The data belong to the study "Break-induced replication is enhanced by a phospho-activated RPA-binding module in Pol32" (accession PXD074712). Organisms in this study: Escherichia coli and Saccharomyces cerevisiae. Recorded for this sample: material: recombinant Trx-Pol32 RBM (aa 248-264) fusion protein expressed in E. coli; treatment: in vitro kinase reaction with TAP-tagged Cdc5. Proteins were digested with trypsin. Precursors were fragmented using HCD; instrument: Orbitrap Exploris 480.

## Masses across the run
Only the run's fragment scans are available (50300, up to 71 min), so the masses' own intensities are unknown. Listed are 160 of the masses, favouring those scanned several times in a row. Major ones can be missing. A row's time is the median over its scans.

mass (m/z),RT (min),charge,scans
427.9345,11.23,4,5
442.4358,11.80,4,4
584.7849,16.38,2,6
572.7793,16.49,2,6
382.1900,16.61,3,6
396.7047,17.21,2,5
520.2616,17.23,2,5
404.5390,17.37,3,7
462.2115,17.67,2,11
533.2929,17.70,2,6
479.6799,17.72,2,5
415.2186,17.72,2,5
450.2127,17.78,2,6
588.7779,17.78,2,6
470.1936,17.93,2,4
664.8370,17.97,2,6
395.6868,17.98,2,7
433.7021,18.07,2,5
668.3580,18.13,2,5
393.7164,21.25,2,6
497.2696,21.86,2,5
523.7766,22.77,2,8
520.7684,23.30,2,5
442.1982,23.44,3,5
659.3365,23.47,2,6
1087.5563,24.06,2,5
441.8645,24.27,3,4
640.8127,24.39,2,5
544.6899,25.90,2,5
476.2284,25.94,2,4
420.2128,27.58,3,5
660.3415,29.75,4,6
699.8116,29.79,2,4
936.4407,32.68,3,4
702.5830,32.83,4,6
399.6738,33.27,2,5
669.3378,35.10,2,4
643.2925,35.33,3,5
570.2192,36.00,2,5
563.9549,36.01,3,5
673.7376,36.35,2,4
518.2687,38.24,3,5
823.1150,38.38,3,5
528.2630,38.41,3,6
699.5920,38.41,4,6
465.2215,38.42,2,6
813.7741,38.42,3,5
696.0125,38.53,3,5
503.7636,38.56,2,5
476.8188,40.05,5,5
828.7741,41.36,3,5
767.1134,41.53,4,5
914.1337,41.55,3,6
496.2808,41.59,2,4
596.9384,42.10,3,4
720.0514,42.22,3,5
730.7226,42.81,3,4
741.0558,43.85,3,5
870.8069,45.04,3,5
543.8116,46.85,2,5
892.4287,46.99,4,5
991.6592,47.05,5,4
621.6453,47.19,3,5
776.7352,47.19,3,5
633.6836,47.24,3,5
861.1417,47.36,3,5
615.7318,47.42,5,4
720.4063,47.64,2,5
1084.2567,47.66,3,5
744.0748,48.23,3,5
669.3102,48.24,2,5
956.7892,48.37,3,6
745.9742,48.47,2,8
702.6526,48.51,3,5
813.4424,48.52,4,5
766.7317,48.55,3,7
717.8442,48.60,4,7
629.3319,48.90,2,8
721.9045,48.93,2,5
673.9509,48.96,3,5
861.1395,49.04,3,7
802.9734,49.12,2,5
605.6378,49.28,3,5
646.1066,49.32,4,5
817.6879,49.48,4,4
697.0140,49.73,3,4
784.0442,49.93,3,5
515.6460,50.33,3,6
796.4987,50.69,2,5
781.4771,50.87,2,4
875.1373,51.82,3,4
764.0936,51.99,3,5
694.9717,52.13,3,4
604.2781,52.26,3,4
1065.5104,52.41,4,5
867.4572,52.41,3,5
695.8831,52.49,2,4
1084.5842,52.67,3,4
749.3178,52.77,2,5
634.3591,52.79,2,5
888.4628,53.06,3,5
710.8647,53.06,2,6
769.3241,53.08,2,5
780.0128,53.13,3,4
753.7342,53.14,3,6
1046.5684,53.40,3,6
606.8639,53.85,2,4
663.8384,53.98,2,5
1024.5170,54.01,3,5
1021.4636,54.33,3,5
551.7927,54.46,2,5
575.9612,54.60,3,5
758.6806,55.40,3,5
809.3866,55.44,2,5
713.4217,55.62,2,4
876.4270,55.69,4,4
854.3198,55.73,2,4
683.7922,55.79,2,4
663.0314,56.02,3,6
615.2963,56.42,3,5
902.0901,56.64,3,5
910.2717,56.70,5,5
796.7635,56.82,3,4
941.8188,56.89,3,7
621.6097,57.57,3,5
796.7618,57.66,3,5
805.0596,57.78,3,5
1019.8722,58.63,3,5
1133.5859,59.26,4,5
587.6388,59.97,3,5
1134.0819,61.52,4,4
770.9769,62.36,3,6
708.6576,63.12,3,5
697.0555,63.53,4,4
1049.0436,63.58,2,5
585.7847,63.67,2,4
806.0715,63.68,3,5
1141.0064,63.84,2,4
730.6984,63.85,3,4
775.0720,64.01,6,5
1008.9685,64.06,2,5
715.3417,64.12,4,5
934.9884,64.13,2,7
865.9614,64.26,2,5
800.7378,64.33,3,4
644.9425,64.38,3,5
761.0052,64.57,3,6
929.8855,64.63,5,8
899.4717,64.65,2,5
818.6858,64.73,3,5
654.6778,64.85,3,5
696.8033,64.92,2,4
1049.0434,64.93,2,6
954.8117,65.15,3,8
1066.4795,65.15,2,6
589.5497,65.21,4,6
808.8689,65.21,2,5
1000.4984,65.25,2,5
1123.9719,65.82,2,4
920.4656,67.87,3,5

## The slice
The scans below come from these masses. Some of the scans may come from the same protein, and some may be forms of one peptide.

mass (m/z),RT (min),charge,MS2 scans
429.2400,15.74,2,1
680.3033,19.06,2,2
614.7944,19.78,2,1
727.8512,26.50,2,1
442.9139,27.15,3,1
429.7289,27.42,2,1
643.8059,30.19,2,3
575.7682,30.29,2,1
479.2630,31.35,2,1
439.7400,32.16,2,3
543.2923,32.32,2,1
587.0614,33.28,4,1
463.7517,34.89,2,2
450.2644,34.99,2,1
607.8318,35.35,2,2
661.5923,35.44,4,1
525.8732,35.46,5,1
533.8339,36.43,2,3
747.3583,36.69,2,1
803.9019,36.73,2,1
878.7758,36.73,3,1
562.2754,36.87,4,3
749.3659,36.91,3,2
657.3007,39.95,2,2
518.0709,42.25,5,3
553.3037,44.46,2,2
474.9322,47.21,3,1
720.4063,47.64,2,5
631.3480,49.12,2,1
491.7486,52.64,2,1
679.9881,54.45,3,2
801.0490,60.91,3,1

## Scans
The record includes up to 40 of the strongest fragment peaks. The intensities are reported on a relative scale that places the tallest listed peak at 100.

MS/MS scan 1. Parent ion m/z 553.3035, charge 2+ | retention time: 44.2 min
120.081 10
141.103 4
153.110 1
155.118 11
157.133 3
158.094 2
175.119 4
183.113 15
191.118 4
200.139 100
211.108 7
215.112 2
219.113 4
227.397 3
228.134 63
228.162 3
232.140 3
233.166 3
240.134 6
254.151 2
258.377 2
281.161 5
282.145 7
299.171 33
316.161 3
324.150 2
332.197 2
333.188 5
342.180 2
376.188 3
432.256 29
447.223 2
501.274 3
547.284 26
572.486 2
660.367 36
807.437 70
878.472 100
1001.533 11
Marked peaks: y1 = 175.119, y2 = 232.140, y3 = 333.188, y4 = 432.256, y5 = 547.284, y6 = 660.367, y7 = 807.437, y8 = 878.472, b2 = 228.134, b3 = 299.171, y1-NH3 = 158.094, y2-NH3 = 215.112, y3-NH3 = 316.161, b2-NH3 = 211.108, b3-H2O = 281.161, b3-NH3 = 282.145, a2 = 200.139, AF-CO internal = 191.118, AF internal = 219.113, LAF internal = 332.197, FLD internal = 376.188, AFLD internal = 447.223, imm. F = 120.081
Shortlist:
- NLAFLDVTGR, probability 99%

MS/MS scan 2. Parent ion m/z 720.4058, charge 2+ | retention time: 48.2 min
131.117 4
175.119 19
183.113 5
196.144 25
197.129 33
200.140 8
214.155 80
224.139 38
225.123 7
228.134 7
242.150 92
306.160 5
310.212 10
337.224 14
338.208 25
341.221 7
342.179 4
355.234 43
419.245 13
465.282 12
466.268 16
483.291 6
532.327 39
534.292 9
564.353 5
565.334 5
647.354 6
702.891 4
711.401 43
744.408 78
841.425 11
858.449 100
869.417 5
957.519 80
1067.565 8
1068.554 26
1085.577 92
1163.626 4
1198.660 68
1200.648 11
Marked peaks: y1 = 175.119, y2 = 306.160, y3 = 419.245, y4 = 532.327, y5 = 647.354, y6 = 744.408, y7 = 858.449, y8 = 957.519, y9 = 1085.577, y10 = 1198.660, b2 = 242.150, b3 = 355.234, b4 = 483.291, y7-NH3 = 841.425, y9-H2O = 1067.565, y9-NH3 = 1068.554, y9-H2O(2+) = 534.292, b2-H2O = 224.139, b2-NH3 = 225.123, b3-H2O = 337.224, b3-NH3 = 338.208, b4-H2O = 465.282, b4-NH3 = 466.268, b5-H2O = 564.353, b5-NH3 = 565.334, a2 = 214.155, parent-H2O(2+) = 711.401, QV-CO internal = 200.140, QV internal = 228.134, IQV internal = 341.221, QVN internal = 342.179
Shortlist:
- QLIQVNPDILMR, probability 99%

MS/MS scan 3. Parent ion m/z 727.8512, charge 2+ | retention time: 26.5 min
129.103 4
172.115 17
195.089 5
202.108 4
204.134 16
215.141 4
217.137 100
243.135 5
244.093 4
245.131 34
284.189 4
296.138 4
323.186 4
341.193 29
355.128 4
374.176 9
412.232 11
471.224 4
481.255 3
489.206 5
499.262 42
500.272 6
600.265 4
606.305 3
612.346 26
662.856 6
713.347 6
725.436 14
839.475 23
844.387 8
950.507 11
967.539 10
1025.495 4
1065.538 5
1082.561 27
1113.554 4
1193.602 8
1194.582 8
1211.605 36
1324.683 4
Marked peaks: none made
Shortlist: not identified

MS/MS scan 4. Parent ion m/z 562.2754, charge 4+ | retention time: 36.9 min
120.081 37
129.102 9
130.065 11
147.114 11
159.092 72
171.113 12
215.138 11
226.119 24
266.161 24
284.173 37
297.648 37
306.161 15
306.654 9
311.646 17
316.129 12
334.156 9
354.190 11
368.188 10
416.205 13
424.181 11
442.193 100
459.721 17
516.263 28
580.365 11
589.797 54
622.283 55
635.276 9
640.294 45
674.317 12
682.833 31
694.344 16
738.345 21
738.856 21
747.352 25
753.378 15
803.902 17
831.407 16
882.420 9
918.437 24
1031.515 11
Marked peaks: y1 = 147.114, y2 = 284.173, y5 = 694.344, y6 = 831.407, y6(2+) = 416.205, y7 = 918.437, y7(2+) = 459.721, y8 = 1031.515, y8(2+) = 516.263, y9(2+) = 589.797, y10(2+) = 682.833, y11(2+) = 747.352, y12(2+) = 803.902, b2 = 226.119, b4 = 442.193, b6 = 640.294, b7 = 753.378, b8 = 882.420, y1-H2O = 129.102, y2-H2O = 266.161, b4-H2O = 424.181, b6-H2O = 622.283, TL internal = 215.138, WF-CO internal = 306.161, EW internal = 316.129, WF internal = 334.156, imm. F = 120.081, imm. W = 159.092
Shortlist:
- PQTDPTLEWFLSHC[+57.0215]HIHK, probability 99%

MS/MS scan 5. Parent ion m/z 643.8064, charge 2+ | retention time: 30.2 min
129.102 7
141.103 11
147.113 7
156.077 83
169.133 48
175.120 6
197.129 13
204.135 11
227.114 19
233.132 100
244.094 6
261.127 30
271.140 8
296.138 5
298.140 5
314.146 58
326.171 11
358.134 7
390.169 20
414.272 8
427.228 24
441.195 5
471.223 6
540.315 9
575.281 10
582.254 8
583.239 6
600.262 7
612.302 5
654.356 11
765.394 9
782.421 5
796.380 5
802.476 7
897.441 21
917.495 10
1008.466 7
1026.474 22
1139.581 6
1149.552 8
Marked peaks: y1 = 156.077, y2 = 227.114, y3 = 314.146, y4 = 427.228, y5 = 540.315, y6 = 654.356, y7 = 782.421, y8 = 897.441, y9 = 1026.474, y10 = 1139.581, b2 = 261.127, b3 = 390.169, y3-H2O = 296.138, y7-NH3 = 765.394, y9-H2O = 1008.466, b2-CH4SO = 197.129, b3-CH4SO = 326.171, b4-CH4SO = 441.195, b7-CH4SO = 796.380, a2 = 233.132, DQ internal = 244.094, DQN internal = 358.134, DQNL internal = 471.223
Shortlist:
- M[+15.9949]LEDQNLISAH, probability 99%

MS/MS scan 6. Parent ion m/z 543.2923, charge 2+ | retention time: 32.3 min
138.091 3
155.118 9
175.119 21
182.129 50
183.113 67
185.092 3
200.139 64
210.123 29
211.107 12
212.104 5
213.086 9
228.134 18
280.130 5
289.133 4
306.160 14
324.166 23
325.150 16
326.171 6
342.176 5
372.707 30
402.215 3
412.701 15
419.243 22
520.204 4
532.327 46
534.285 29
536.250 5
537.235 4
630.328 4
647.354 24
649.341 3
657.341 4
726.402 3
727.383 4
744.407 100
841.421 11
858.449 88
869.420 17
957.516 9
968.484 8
Relative to scan 2, the neutral mass is about 354.23 Da lighter. Shared peaks include that scan's y1, y2, y3, y4, y5, y6, y7 and y8.
Marked peaks: y1 = 175.119, y2 = 306.160, y3 = 419.243, y4 = 532.327, y5 = 647.354, y6 = 744.407, y6(2+) = 372.707, y7 = 858.449, y8 = 957.516, b2 = 228.134, b3 = 342.176, y2-NH3 = 289.133, y3-NH3 = 402.215, y5-NH3 = 630.328, y6-H2O = 726.402, y6-NH3 = 727.383, y7-NH3 = 841.421, b2-H2O = 210.123, b2-NH3 = 211.107, b3-H2O = 324.166, b3-NH3 = 325.150, b5-H2O = 536.250, b5-NH3 = 537.235, a2 = 200.139, parent-H2O(2+) = 534.285, PD-CO internal = 185.092, NP internal = 212.104, PD internal = 213.086, PDI internal = 326.171
Shortlist:
- QVNPDILMR, probability 99%

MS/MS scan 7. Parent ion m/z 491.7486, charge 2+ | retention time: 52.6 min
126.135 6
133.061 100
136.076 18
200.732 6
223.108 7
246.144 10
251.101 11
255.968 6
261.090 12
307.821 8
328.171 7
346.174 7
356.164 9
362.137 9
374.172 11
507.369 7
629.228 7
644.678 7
Marked peaks: y1 = 133.061, y2 = 246.144, b2 = 261.090, b3 = 374.172, b3-H2O = 356.164, a3 = 346.174, SY-CO internal = 223.108, SY internal = 251.101, imm. Y = 136.076
Shortlist:
- EMILSYLN, probability 95%

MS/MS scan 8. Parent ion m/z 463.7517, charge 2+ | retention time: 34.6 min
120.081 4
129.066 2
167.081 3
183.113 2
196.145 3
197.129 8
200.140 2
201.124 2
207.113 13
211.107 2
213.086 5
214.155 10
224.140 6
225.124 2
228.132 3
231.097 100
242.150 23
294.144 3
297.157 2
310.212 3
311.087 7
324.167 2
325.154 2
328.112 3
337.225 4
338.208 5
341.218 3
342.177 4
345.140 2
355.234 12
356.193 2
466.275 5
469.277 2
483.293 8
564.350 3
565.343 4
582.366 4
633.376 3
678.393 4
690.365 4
Compared with scan 2, this peptide measures about 513.31 Da lighter. The peaks in common include that scan's b2, b3 and b4. Moved by the same mass: scan 2's y6 to 231.097 (y2 here), y7 to 345.140 (y3 here).
Marked peaks: y2 = 231.097, y3 = 345.140, b2 = 242.150, b3 = 355.234, b4 = 483.293, b5 = 582.366, y2-H2O = 213.086, y3-NH3 = 328.112, b2-H2O = 224.140, b2-NH3 = 225.124, b3-H2O = 337.225, b3-NH3 = 338.208, b5-H2O = 564.350, b6-H2O = 678.393, a2 = 214.155, IQV internal = 341.218, QVN internal = 342.177
Shortlist:
- QLIQVNPD, probability 99%

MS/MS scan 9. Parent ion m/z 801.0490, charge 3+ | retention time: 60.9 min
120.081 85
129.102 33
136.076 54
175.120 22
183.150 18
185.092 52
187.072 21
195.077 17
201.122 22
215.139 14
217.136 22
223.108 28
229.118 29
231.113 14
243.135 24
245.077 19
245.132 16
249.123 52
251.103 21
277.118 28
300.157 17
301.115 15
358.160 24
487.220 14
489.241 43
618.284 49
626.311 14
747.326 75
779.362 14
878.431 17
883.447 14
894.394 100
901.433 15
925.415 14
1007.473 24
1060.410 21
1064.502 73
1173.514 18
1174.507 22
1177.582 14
Marked peaks: y1 = 175.120, y4 = 489.241, y5 = 618.284, y6 = 747.326, y7 = 894.394, y8 = 1007.473, y9 = 1064.502, y10 = 1177.582, b2 = 251.103, b8 = 925.415, a2 = 223.108, GE internal = 187.072, EL-CO internal = 215.139, EL internal = 243.135, FE-CO internal = 249.123, FE internal = 277.118, IGE internal = 300.157, QGD internal = 301.115, imm. F = 120.081, imm. Y = 136.076
Shortlist:
- SYLNQGDFIGELGLFEEGQER, probability 99%

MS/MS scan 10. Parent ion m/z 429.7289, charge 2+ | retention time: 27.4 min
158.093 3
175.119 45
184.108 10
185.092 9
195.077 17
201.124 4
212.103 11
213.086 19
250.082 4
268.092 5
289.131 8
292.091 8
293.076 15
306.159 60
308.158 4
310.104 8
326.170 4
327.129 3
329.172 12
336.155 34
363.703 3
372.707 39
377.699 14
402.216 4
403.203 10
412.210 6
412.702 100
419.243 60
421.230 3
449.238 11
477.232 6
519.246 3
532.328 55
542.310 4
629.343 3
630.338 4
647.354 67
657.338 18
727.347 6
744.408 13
Against scan 6, the neutral mass is about 227.13 Da lighter. Shared peaks include that scan's y1, y2, y3, y4, y5, y6 and y6(2+).
Marked peaks: y1 = 175.119, y2 = 306.159, y3 = 419.243, y4 = 532.328, y5 = 647.354, y6 = 744.408, y6(2+) = 372.707, b2 = 212.103, b3 = 327.129, y1-NH3 = 158.093, y2-NH3 = 289.131, y3-NH3 = 402.216, y5-H2O = 629.343, y6-H2O(2+) = 363.703, b2-NH3 = 195.077, b3-NH3 = 310.104, a2 = 184.108, PD-CO internal = 185.092, PD internal = 213.086, PDI internal = 326.170
Shortlist:
- NPDILMR, probability 99%

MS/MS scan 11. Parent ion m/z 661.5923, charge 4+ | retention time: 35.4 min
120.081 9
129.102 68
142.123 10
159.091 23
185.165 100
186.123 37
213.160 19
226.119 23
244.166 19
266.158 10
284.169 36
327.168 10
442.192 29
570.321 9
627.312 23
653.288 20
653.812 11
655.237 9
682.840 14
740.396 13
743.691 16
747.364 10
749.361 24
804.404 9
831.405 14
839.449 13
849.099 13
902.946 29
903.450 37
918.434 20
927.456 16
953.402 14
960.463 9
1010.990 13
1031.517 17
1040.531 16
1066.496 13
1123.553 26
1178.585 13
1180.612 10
Compared with scan 4, this peptide measures about 397.27 Da heavier. The peaks in common include that scan's y2, y6, y7, y8, y10(2+) and y11(2+). Moved by the same mass: scan 4's b4 to 839.449 (b8 here).
Marked peaks: y2 = 284.169, y6 = 831.405, y7 = 918.434, y8 = 1031.517, y9 = 1178.585, y10(2+) = 682.840, y11(2+) = 747.364, y14(2+) = 902.946, y15(2+) = 960.463, y16(2+) = 1010.990, y18(2+) = 1123.553, y18(3+) = 749.361, b2 = 213.160, b8 = 839.449, b20(2+) = 1180.612, y1-H2O = 129.102, y17-NH3(2+) = 1066.496, a2 = 185.165, GK internal = 186.123, PQ internal = 226.119, PQT internal = 327.168, PQTD internal = 442.192, PTLEW internal = 627.312, imm. F = 120.081, imm. W = 159.091, y14(2+)+i = 903.450
Shortlist:
- VLGKPQTDPTLEWFLSHC[+57.0215]HIHK, probability 99%

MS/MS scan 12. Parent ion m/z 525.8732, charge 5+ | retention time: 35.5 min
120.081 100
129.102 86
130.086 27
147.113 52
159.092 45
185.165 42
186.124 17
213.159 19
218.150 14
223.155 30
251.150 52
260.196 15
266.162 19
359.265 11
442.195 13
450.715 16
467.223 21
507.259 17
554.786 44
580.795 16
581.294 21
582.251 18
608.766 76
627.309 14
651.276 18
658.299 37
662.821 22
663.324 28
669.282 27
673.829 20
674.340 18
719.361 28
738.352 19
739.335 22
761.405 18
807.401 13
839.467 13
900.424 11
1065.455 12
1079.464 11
Marked peaks: y1 = 147.113, y7 = 900.424, y7(2+) = 450.715, y8(2+) = 507.259, y9(2+) = 580.795, y10(2+) = 673.829, y11(2+) = 738.352, b2 = 213.159, b8 = 839.467, y1-H2O = 129.102, y1-NH3 = 130.086, y2-H2O = 266.162, y7-NH3(2+) = 442.195, a2 = 185.165, PTLEW internal = 627.309, imm. F = 120.081, imm. W = 159.092, y9(2+)+i = 581.294
Shortlist:
- VLGKPQTDPTLEWFLS[-18.0106]HC[+57.0215]HIHK, probability 35%
- other, probability 65%

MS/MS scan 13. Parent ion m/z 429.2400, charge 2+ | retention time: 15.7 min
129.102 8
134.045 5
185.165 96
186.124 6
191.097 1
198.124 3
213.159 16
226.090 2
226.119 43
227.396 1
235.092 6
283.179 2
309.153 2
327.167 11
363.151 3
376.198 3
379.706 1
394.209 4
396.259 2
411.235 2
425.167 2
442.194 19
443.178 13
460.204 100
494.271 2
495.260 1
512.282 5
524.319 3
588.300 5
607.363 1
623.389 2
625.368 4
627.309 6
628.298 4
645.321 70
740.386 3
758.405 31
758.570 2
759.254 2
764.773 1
Marked peaks: y1 = 134.045, y2 = 235.092, y3 = 363.151, y4 = 460.204, y5 = 588.300, y6 = 645.321, y7 = 758.405, y7(2+) = 379.706, b2 = 213.159, b6 = 623.389, y4-H2O = 442.194, y4-NH3 = 443.178, y6-H2O = 627.309, y6-NH3 = 628.298, a2 = 185.165, GK internal = 186.124, PQ-CO internal = 198.124, PQ internal = 226.119, GKP internal = 283.179, PQT-H2O internal = 309.153, PQT internal = 327.167, LGKP internal = 396.259, GKPQ internal = 411.235
Shortlist:
- VLGKPQTD, probability 99%

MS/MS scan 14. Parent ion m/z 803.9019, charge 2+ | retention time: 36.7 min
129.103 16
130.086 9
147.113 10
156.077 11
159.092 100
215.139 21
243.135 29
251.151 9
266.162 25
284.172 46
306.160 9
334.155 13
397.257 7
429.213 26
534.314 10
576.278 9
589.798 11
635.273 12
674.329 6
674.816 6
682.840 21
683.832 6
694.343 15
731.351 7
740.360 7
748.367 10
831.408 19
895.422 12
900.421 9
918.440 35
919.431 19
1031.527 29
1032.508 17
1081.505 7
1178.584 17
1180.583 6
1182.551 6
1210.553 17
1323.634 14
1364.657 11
Against scan 4, this peptide measures about 639.28 Da lighter. The peaks in common include scan 4's y1, y2, y5, y6, y7, y8, y9(2+) and y10(2+). Moved by the same mass: that scan's b8 to 243.135 (b2 here).
Marked peaks: y1 = 147.113, y2 = 284.172, y3 = 397.257, y4 = 534.314, y5 = 694.343, y6 = 831.408, y7 = 918.440, y8 = 1031.527, y9 = 1178.584, y9(2+) = 589.798, y10 = 1364.657, y10(2+) = 682.840, b2 = 243.135, b3 = 429.213, b4 = 576.278, b9 = 1210.553, b10 = 1323.634, y1-H2O = 129.103, y1-NH3 = 130.086, y2-H2O = 266.162, y7-H2O = 900.421, y10-NH3(2+) = 674.329, a2 = 215.139, a9 = 1182.551, HI internal = 251.151, WF-CO internal = 306.160, WF internal = 334.155, imm. W = 159.092
Shortlist:
- LEWFLSHC[+57.0215]HIHK, probability 99%

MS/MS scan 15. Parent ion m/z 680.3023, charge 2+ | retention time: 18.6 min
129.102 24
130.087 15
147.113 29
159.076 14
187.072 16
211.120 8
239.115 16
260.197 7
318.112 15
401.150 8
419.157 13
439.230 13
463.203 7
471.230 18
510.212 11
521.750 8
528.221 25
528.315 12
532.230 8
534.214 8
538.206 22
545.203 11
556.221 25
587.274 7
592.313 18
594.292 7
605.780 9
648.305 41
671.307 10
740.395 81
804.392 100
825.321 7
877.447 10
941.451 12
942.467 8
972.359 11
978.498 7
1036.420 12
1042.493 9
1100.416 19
Marked peaks: y1 = 147.113, y2 = 260.197, y5 = 592.313, y7 = 804.392, y8 = 941.451, y8(2+) = 471.230, y9 = 1042.493, y9(2+) = 521.750, y10(2+) = 587.274, b2 = 187.072, b3 = 318.112, b4 = 419.157, b5 = 556.221, b8 = 825.321, b9 = 972.359, b10 = 1100.416, y1-H2O = 129.102, y1-NH3 = 130.087, y5-CH4SO = 528.315, y7-CH4SO = 740.395, y8-CH4SO = 877.447, y8-CH4SO(2+) = 439.230, y9-CH4SO = 978.498, b4-H2O = 401.150, b5-H2O = 538.206, b10-CH4SO = 1036.420, a2 = 159.076, a5 = 528.221, parent-CH4SO(2+) = 648.305, parent-H2O(2+) = 671.307, TH-CO internal = 211.120, TH internal = 239.115, PDGM[+15.9949]Q internal = 545.203
Shortlist:
- DAMTHPDGM[+15.9949]QIK, probability 99%

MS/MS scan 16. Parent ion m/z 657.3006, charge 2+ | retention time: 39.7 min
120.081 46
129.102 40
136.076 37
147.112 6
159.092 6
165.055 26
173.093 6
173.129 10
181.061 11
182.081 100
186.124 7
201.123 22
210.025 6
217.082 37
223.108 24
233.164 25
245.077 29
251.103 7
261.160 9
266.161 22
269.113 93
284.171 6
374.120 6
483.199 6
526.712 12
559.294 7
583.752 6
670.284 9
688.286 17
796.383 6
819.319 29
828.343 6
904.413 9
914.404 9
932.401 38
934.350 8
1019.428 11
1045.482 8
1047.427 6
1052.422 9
Marked peaks: y1 = 182.081, y2 = 269.113, b2 = 245.077, b3 = 374.120, b7 = 819.319, b8 = 932.401, b9 = 1045.482, y2-H2O = 251.103, a2 = 217.082, a8 = 904.413, LS-CO internal = 173.129, GK internal = 186.124, LS internal = 201.123, imm. Y = 136.076
Shortlist:
- DEEGKEMILSY, probability 99%

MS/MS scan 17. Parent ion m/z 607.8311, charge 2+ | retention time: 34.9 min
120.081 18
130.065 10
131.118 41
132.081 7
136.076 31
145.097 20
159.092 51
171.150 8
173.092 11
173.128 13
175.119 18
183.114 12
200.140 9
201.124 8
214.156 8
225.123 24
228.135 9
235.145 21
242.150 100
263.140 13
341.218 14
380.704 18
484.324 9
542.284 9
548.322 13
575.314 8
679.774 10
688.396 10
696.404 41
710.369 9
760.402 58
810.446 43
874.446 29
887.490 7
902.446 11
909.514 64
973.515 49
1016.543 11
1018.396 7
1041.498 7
Marked peaks: y1 = 175.119, y4 = 548.322, y6 = 760.402, y6(2+) = 380.704, y7 = 874.446, y8 = 973.515, b2 = 242.150, b3 = 341.218, y4-CH4SO = 484.324, y6-CH4SO = 696.404, y7-CH4SO = 810.446, y8-CH4SO = 909.514, y9-H2O(2+) = 542.284, b2-NH3 = 225.123, a2 = 214.156
Shortlist:
- IQVNPDILM[+15.9949]R, probability 99%

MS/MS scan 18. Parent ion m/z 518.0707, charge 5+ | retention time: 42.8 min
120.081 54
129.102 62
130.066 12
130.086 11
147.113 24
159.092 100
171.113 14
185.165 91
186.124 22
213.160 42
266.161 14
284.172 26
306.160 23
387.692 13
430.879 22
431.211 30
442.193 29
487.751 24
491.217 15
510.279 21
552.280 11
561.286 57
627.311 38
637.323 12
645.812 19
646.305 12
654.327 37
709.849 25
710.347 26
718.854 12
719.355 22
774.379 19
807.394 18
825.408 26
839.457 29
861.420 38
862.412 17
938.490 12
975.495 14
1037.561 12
Relative to scan 11, this peptide measures about 57.02 Da lighter. The peaks in common include that scan's b2, b8 and y2. Moved by the same mass, divided by the ion's charge: scan 11's y6 to 774.379, y7 to 861.420, y10(2+) to 654.327, y11(2+) to 718.854.
Marked peaks: y1 = 147.113, y2 = 284.172, y5 = 637.323, y6 = 774.379, y6(2+) = 387.692, y7 = 861.420, y7(2+) = 431.211, y8(2+) = 487.751, y9(2+) = 561.286, y10(2+) = 654.327, y11(2+) = 718.854, b2 = 213.160, b8 = 839.457, b10 = 1037.561, b17(2+) = 975.495, y1-H2O = 129.102, y1-NH3 = 130.086, y2-H2O = 266.161, y9-H2O(2+) = 552.280, y10-NH3(2+) = 645.812, y11-H2O(2+) = 709.849, y11-NH3(2+) = 710.347, b10-H2O(2+) = 510.279, a2 = 185.165, LG internal = 171.113, GK internal = 186.124, PQTD internal = 442.193, HCHI internal = 491.217, PTLEW internal = 627.311, imm. F = 120.081, imm. W = 159.092
Shortlist:
- VLGKPQTDPTLEWFLSHCHIHK, probability 99%

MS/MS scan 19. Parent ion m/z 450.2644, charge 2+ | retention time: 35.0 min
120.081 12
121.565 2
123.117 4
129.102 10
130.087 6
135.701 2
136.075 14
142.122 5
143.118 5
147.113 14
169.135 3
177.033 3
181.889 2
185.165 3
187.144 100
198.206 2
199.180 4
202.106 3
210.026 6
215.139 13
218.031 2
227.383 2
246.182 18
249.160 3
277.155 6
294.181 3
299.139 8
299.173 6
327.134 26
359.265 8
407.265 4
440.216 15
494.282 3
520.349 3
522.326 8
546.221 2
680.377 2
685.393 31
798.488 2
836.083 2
Marked peaks: y1 = 147.113, y2 = 246.182, y3 = 359.265, y4 = 522.326, y5 = 685.393, b2 = 215.139, y1-H2O = 129.102, y1-NH3 = 130.087, a2 = 187.144, LY-CO internal = 249.160, LY internal = 277.155, YY-CO internal = 299.139, YY internal = 327.134, LYY internal = 440.216, imm. Y = 136.075
Shortlist:
- TLYYIVK, probability 99%

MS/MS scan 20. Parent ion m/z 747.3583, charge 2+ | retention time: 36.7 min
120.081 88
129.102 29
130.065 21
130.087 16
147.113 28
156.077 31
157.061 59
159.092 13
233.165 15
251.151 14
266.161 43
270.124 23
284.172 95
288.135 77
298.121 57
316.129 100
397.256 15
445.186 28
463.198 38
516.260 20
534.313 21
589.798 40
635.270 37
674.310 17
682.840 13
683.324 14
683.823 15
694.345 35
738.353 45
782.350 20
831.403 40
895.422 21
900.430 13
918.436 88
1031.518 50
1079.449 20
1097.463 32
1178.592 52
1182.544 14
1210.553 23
Compared with scan 14, this peptide measures about 113.09 Da lighter. The peaks in common include scan 14's y4, y5, y6, y7, y8, y9, y9(2+) and y10(2+). Shifted by that mass: scan 14's b3 to 316.129 (b2 here), b4 to 463.198 (b3 here), b9 to 1097.463 (b8 here), b10 to 1210.553 (b9 here).
Marked peaks: y1 = 147.113, y2 = 284.172, y3 = 397.256, y4 = 534.313, y5 = 694.345, y6 = 831.403, y7 = 918.436, y8 = 1031.518, y8(2+) = 516.260, y9 = 1178.592, y9(2+) = 589.798, y10(2+) = 682.840, b2 = 316.129, b3 = 463.198, b8 = 1097.463, b9 = 1210.553, b10(2+) = 674.310, y1-H2O = 129.102, y1-NH3 = 130.087, y2-H2O = 266.161, y7-H2O = 900.430, b2-H2O = 298.121, b3-H2O = 445.186, b8-H2O = 1079.449, a2 = 288.135, a9 = 1182.544, parent-H2O(2+) = 738.353, HI internal = 251.151, imm. F = 120.081, imm. W = 159.092
Shortlist:
- EWFLSHC[+57.0215]HIHK, probability 99%

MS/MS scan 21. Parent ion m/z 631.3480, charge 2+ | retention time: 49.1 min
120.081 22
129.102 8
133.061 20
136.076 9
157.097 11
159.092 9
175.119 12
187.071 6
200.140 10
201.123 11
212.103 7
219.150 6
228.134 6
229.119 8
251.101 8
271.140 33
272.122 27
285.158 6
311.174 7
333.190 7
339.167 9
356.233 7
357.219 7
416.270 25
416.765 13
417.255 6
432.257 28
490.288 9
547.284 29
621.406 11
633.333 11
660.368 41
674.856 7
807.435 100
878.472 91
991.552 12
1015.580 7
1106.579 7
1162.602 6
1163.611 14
Relative to scan 1, this peptide measures about 156.09 Da heavier. The peaks in common include scan 1's y1, y3, y4, y5, y6, y7 and y8.
Marked peaks: y1 = 175.119, y3 = 333.190, y4 = 432.257, y5 = 547.284, y6 = 660.368, y7 = 807.435, y8 = 878.472, y9 = 991.552, b2 = 157.097, b3 = 271.140, a2 = 129.102, NL-CO internal = 200.140, VT internal = 201.123, NL internal = 228.134, LD internal = 229.119, GNL internal = 285.158, imm. F = 120.081
Shortlist:
- VGNLAFLDVTGR, probability 99%

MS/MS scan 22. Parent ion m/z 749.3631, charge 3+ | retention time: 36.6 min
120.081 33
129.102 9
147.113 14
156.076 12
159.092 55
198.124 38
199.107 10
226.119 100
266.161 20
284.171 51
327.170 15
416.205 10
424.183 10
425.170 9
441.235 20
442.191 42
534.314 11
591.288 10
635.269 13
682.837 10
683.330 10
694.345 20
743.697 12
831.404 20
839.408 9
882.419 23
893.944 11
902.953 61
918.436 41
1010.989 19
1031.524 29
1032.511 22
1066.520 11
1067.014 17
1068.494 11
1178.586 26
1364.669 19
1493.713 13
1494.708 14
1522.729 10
The same neutral mass as scan 4, at another charge and at about the same time. Recurring here: that scan's y1, y2, y5, y6, y6(2+), y7, y8 and y10(2+).
Marked peaks: y1 = 147.113, y2 = 284.171, y4 = 534.314, y5 = 694.345, y6 = 831.404, y6(2+) = 416.205, y7 = 918.436, y8 = 1031.524, y9 = 1178.586, y10 = 1364.669, y10(2+) = 682.837, y11 = 1493.713, y14(2+) = 902.953, y16(2+) = 1010.989, b2 = 226.119, b3 = 327.170, b4 = 442.191, b8 = 882.419, b9 = 1068.494, y1-H2O = 129.102, y2-H2O = 266.161, y14-H2O(2+) = 893.944, b4-H2O = 424.183, b4-NH3 = 425.170, a2 = 198.124, PT internal = 199.107, PTLE internal = 441.235, imm. F = 120.081, imm. W = 159.092, y11+i = 1494.708
Shortlist:
- PQTDPTLEWFLSHC[+57.0215]HIHK, probability 99%

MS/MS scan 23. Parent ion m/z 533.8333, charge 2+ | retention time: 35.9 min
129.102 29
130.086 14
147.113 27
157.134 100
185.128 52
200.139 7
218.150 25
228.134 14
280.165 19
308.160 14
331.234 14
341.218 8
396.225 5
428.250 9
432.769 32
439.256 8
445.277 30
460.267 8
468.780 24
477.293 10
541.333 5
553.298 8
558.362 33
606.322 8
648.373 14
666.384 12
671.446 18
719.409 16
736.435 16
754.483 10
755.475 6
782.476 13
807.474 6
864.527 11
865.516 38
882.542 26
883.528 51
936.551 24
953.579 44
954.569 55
Marked peaks: y1 = 147.113, y2 = 218.150, y3 = 331.234, y4 = 445.277, y5 = 558.362, y6 = 671.446, y7 = 754.483, y8 = 882.542, y9 = 953.579, y9(2+) = 477.293, b2 = 185.128, b4 = 396.225, b7 = 736.435, y1-H2O = 129.102, y1-NH3 = 130.086, y2-H2O = 200.139, y4-NH3 = 428.250, y5-NH3 = 541.333, y8-H2O = 864.527, y8-NH3 = 865.516, y8-H2O(2+) = 432.769, y9-NH3 = 936.551, y9-NH3(2+) = 468.780, b7-NH3 = 719.409, a2 = 157.134, LN internal = 228.134, LLN internal = 341.218
Shortlist:
- IAQT[-18.0106]LLNLAK, probability 90%

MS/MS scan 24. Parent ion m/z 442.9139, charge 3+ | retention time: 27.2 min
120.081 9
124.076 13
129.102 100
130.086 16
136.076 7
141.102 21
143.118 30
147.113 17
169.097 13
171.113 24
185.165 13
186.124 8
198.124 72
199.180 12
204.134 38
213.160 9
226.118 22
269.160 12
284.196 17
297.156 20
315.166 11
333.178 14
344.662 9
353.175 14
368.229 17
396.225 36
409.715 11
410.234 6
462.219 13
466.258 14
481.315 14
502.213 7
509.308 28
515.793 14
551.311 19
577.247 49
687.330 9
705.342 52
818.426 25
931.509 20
Marked peaks: y1 = 147.113, y2 = 204.134, y3 = 333.178, y4 = 462.219, y5 = 577.247, y6 = 705.342, y6(2+) = 353.175, y7 = 818.426, y7(2+) = 409.715, y8 = 931.509, y8(2+) = 466.258, y9(2+) = 515.793, y10(2+) = 551.311, b3 = 226.118, b4 = 297.156, b5 = 396.225, b6 = 509.308, y1-H2O = 129.102, y1-NH3 = 130.086, y2-H2O = 186.124, y3-H2O = 315.166, y6-H2O = 687.330, y6-NH3(2+) = 344.662, a3 = 198.124, a4 = 269.160, a5 = 368.229, a6 = 481.315, S[-18.0106]V-CO internal = 141.102, VA-CO internal = 143.118, S[-18.0106]V internal = 169.097, VA internal = 171.113, VL-CO internal = 185.165, VL internal = 213.160, AVL internal = 284.196, KDEE internal = 502.213
Shortlist:
- GS[-18.0106]VAVLIKDEEGK, probability 85%
- other, probability 15%

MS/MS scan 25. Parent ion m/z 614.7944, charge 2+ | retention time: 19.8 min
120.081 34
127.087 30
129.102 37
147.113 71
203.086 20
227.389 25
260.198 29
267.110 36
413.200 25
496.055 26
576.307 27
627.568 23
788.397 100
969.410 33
Compared with scan 15, this peptide measures about 131.02 Da lighter. Recurring here: that scan's y1 and y2. Moved by the same mass: that scan's b10 to 969.410 (b9 here).
Marked peaks: y1 = 147.113, y2 = 260.198, y5 = 576.307, y7 = 788.397, b2 = 203.086, b9 = 969.410, y1-H2O = 129.102
Shortlist:
- AMTHPDGMQIK, probability 99%

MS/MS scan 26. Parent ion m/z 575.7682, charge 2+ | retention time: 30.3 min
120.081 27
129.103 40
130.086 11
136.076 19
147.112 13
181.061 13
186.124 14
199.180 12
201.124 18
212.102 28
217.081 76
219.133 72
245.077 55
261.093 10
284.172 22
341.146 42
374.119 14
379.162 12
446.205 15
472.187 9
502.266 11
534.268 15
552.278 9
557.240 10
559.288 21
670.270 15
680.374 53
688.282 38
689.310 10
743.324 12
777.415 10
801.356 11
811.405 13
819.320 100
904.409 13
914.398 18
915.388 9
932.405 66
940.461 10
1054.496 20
Against scan 16, this peptide measures about 163.06 Da lighter. Shared peaks include that scan's b2, b3, b7 and b8.
Marked peaks: y2 = 219.133, y7 = 777.415, b2 = 245.077, b3 = 374.119, b6 = 688.282, b7 = 819.320, b8 = 932.405, y2-H2O = 201.124, b6-H2O = 670.270, b8-H2O = 914.398, b8-NH3 = 915.388, a2 = 217.081, a8 = 904.409, GK internal = 186.124, EM internal = 261.093, GKEM internal = 446.205, KEMI internal = 502.266
Shortlist:
- DEEGKEMILS, probability 99%

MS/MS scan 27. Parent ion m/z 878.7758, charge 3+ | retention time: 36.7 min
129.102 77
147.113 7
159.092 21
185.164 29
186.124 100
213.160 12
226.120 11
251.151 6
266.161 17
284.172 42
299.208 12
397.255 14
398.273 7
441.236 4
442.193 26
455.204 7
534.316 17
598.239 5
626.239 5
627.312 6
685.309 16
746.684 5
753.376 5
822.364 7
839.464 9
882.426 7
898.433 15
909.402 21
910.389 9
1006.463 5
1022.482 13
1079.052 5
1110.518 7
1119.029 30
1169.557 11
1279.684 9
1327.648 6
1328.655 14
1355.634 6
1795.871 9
Compared with scan 11, the neutral mass is about 9.03 Da lighter. Shared peaks include that scan's b2, b8 and y2. Moved by the same mass, divided by the ion's charge: that scan's y6 to 822.364, y7 to 909.402, y8 to 1022.482, y9 to 1169.557, y14(2+) to 898.433.
Marked peaks: y1 = 147.113, y2 = 284.172, y3 = 397.255, y4 = 534.316, y5 = 685.309, y6 = 822.364, y7 = 909.402, y7(2+) = 455.204, y8 = 1022.482, y9 = 1169.557, y10 = 1355.634, y14 = 1795.871, y14(2+) = 898.433, y16(2+) = 1006.463, y18(2+) = 1119.029, b2 = 213.160, b4 = 398.273, b8 = 839.464, b12 = 1279.684, y1-H2O = 129.102, y2-H2O = 266.161, a2 = 185.164, GK internal = 186.124, PQ internal = 226.120, HI internal = 251.151, LGK internal = 299.208, PTLE internal = 441.236, PQTD internal = 442.193, PTLEW internal = 627.312, imm. W = 159.092
Shortlist:
- VLGKPQTDPTLEWFLSHC[+47.9847]HIHK, probability 90%

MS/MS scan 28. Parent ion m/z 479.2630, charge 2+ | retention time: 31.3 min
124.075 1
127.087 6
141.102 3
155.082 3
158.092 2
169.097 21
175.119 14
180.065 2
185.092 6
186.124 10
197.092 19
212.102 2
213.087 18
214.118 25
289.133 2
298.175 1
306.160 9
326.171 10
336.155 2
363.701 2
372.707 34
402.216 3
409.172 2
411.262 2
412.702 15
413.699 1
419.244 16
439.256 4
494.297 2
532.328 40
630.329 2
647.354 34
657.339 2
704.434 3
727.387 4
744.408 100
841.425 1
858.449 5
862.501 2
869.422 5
Compared with scan 10, the neutral mass is about 99.07 Da heavier. The peaks in common include that scan's y1, y2, y3, y4, y5, y6 and y6(2+).
Marked peaks: y1 = 175.119, y2 = 306.160, y3 = 419.244, y4 = 532.328, y5 = 647.354, y6 = 744.408, y6(2+) = 372.707, y7 = 858.449, b2 = 214.118, y1-NH3 = 158.092, y2-NH3 = 289.133, y3-NH3 = 402.216, y5-NH3 = 630.329, y6-NH3 = 727.387, y6-H2O(2+) = 363.701, y7-NH3 = 841.425, b2-NH3 = 197.092, b4-NH3 = 409.172, a2 = 186.124, PD-CO internal = 185.092, NP internal = 212.102, PD internal = 213.087, PDI internal = 326.171, PDIL internal = 439.256
Shortlist:
- VNPDILMR, probability 99%

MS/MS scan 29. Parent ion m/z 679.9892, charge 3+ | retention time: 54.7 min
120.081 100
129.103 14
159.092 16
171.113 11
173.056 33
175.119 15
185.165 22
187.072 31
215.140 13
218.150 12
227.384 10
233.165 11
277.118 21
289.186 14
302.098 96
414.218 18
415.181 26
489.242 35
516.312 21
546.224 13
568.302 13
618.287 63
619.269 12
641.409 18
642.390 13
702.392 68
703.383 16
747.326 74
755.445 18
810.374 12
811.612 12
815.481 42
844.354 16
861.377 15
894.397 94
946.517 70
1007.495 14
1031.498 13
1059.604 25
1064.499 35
Compared with scan 9, the neutral mass is about 363.18 Da lighter. The peaks in common include that scan's y1, y4, y5, y6, y7, y8 and y9.
Marked peaks: y1 = 175.119, y4 = 489.242, y5 = 618.287, y6 = 747.326, y7 = 894.397, y8 = 1007.495, y9 = 1064.499, b8 = 861.377, y3-H2O = 414.218, b8-NH3 = 844.354, IG internal = 171.113, GD internal = 173.056, GE internal = 187.072, FE internal = 277.118, imm. F = 120.081
Shortlist:
- NQGDFIGELGLFEEGQER, probability 90%

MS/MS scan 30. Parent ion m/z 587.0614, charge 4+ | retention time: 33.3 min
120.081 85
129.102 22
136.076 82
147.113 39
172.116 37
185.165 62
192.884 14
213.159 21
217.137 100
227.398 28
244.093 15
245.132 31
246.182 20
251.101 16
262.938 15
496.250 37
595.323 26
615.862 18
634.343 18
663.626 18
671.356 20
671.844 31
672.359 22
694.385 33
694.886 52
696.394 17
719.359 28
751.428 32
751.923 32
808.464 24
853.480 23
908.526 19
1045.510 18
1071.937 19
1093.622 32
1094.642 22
Marked peaks: y4 = 496.250, y5 = 595.323, y6 = 694.385, y8 = 908.526, y10 = 1093.622, y11(2+) = 615.862, y13(2+) = 694.886, y14(2+) = 751.428, b2 = 245.132, b13(2+) = 719.359, a2 = 217.137, IV-CO internal = 185.165, IV internal = 213.159, DQ internal = 244.093, imm. Y = 136.076, y14(2+)+i = 751.923
Shortlist:
- MLEDQNLISAHGKTIVVYGTR, probability 90%

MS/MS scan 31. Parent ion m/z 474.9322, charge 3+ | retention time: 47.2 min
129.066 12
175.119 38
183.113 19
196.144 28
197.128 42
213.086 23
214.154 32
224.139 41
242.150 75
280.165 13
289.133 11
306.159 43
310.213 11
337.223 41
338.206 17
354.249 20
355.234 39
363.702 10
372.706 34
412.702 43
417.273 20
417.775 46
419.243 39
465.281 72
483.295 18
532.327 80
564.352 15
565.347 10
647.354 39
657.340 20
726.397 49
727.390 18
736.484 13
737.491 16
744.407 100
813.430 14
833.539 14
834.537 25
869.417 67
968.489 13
Against scan 2, this peptide measures about 17.02 Da lighter. The peaks in common include scan 2's y1, y2, y3, y4, y5 and y6. Shifted by that mass: scan 2's b3 to 338.206.
Marked peaks: y1 = 175.119, y2 = 306.159, y3 = 419.243, y4 = 532.327, y5 = 647.354, y6 = 744.407, y6(2+) = 372.706, b3 = 338.206, y2-NH3 = 289.133, y6-H2O = 726.397, y6-H2O(2+) = 363.702, a2 = 197.128, a3 = 310.213, PD internal = 213.086, IQ-CO internal = 214.154, IQ internal = 242.150, LIQ internal = 355.234
Shortlist:
- [-17.0265]-QLIQVNPDILMR, probability 99%

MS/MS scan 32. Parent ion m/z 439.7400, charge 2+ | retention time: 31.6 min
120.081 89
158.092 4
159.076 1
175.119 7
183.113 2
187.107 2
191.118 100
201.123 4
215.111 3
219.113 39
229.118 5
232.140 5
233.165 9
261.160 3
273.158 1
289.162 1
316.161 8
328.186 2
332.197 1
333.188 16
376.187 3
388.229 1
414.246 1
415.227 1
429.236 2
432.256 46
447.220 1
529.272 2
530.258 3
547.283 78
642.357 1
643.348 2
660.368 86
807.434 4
Compared with scan 1, this peptide measures about 227.13 Da lighter. The peaks in common include scan 1's y1, y2, y3, y4, y5, y6 and y7.
Marked peaks: y1 = 175.119, y2 = 232.140, y3 = 333.188, y4 = 432.256, y5 = 547.283, y6 = 660.368, y7 = 807.434, b2 = 219.113, b3 = 332.197, b4 = 447.220, y1-NH3 = 158.092, y2-NH3 = 215.111, y3-NH3 = 316.161, y4-H2O = 414.246, y4-NH3 = 415.227, y5-H2O = 529.272, y5-NH3 = 530.258, y6-H2O = 642.357, a2 = 191.118, TG internal = 159.076, VT-H2O internal = 183.113, VT internal = 201.123, LD internal = 229.118, FL-CO internal = 233.165, FL internal = 261.160, LDV internal = 328.186, FLD internal = 376.187, LDVT internal = 429.236, imm. F = 120.081
Shortlist:
- AFLDVTGR, probability 99%

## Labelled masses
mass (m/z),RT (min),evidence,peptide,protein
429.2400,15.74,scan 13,VLGKPQTD,crp
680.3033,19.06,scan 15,DAMTHPDGM[+15.9949]QIK,crp
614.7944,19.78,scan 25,AMTHPDGMQIK,crp
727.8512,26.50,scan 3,unassigned,-
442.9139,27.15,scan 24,GS[-18.0106]VAVLIKDEEGK,crp
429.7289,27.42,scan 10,NPDILMR,crp
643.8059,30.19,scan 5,M[+15.9949]LEDQNLISAH,crp
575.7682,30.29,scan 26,DEEGKEMILS,crp
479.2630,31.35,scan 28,VNPDILMR,crp
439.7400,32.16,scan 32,AFLDVTGR,crp
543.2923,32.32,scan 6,QVNPDILMR,crp
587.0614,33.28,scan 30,MLEDQNLISAHGKTIVVYGTR,crp
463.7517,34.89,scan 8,QLIQVNPD,crp
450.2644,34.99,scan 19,TLYYIVK,crp
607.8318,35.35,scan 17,IQVNPDILM[+15.9949]R,crp
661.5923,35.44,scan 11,VLGKPQTDPTLEWFLSHC[+57.0215]HIHK,crp
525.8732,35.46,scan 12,VLGKPQTDPTLEWFLS[-18.0106]HC[+57.0215]HIHK (only a guess),"crp, if the peptide is right"
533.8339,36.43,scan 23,IAQT[-18.0106]LLNLAK,crp
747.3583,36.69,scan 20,EWFLSHC[+57.0215]HIHK,crp
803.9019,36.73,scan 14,LEWFLSHC[+57.0215]HIHK,crp
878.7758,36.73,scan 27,VLGKPQTDPTLEWFLSHC[+47.9847]HIHK,crp
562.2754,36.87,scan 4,PQTDPTLEWFLSHC[+57.0215]HIHK,crp
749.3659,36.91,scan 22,PQTDPTLEWFLSHC[+57.0215]HIHK,crp
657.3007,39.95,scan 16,DEEGKEMILSY,crp
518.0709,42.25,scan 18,VLGKPQTDPTLEWFLSHCHIHK,crp
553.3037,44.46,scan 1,NLAFLDVTGR,crp
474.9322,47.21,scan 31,[-17.0265]-QLIQVNPDILMR,crp
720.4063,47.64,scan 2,QLIQVNPDILMR,crp
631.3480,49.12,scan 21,VGNLAFLDVTGR,crp
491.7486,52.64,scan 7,EMILSYLN,crp
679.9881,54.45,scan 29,NQGDFIGELGLFEEGQER,crp
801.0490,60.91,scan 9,SYLNQGDFIGELGLFEEGQER,crp

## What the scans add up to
- Scans 1, 2, 4, 5, 6, 7, 8, 9, 10, 11, 13, 14, 15, 16, 17, 18, 19, 20, 21, 22, 23, 24, 25, 26, 27, 28, 29, 30, 31 and 32: 26 peptides of cAMP-activated global transcriptional regulator CRP (crp, P0ACK0). These scans cover residues 2-23, 39-83, 105-116, 132-153, 156-167 and 190-210 of its 210 residues. Scan 12 may belong here too.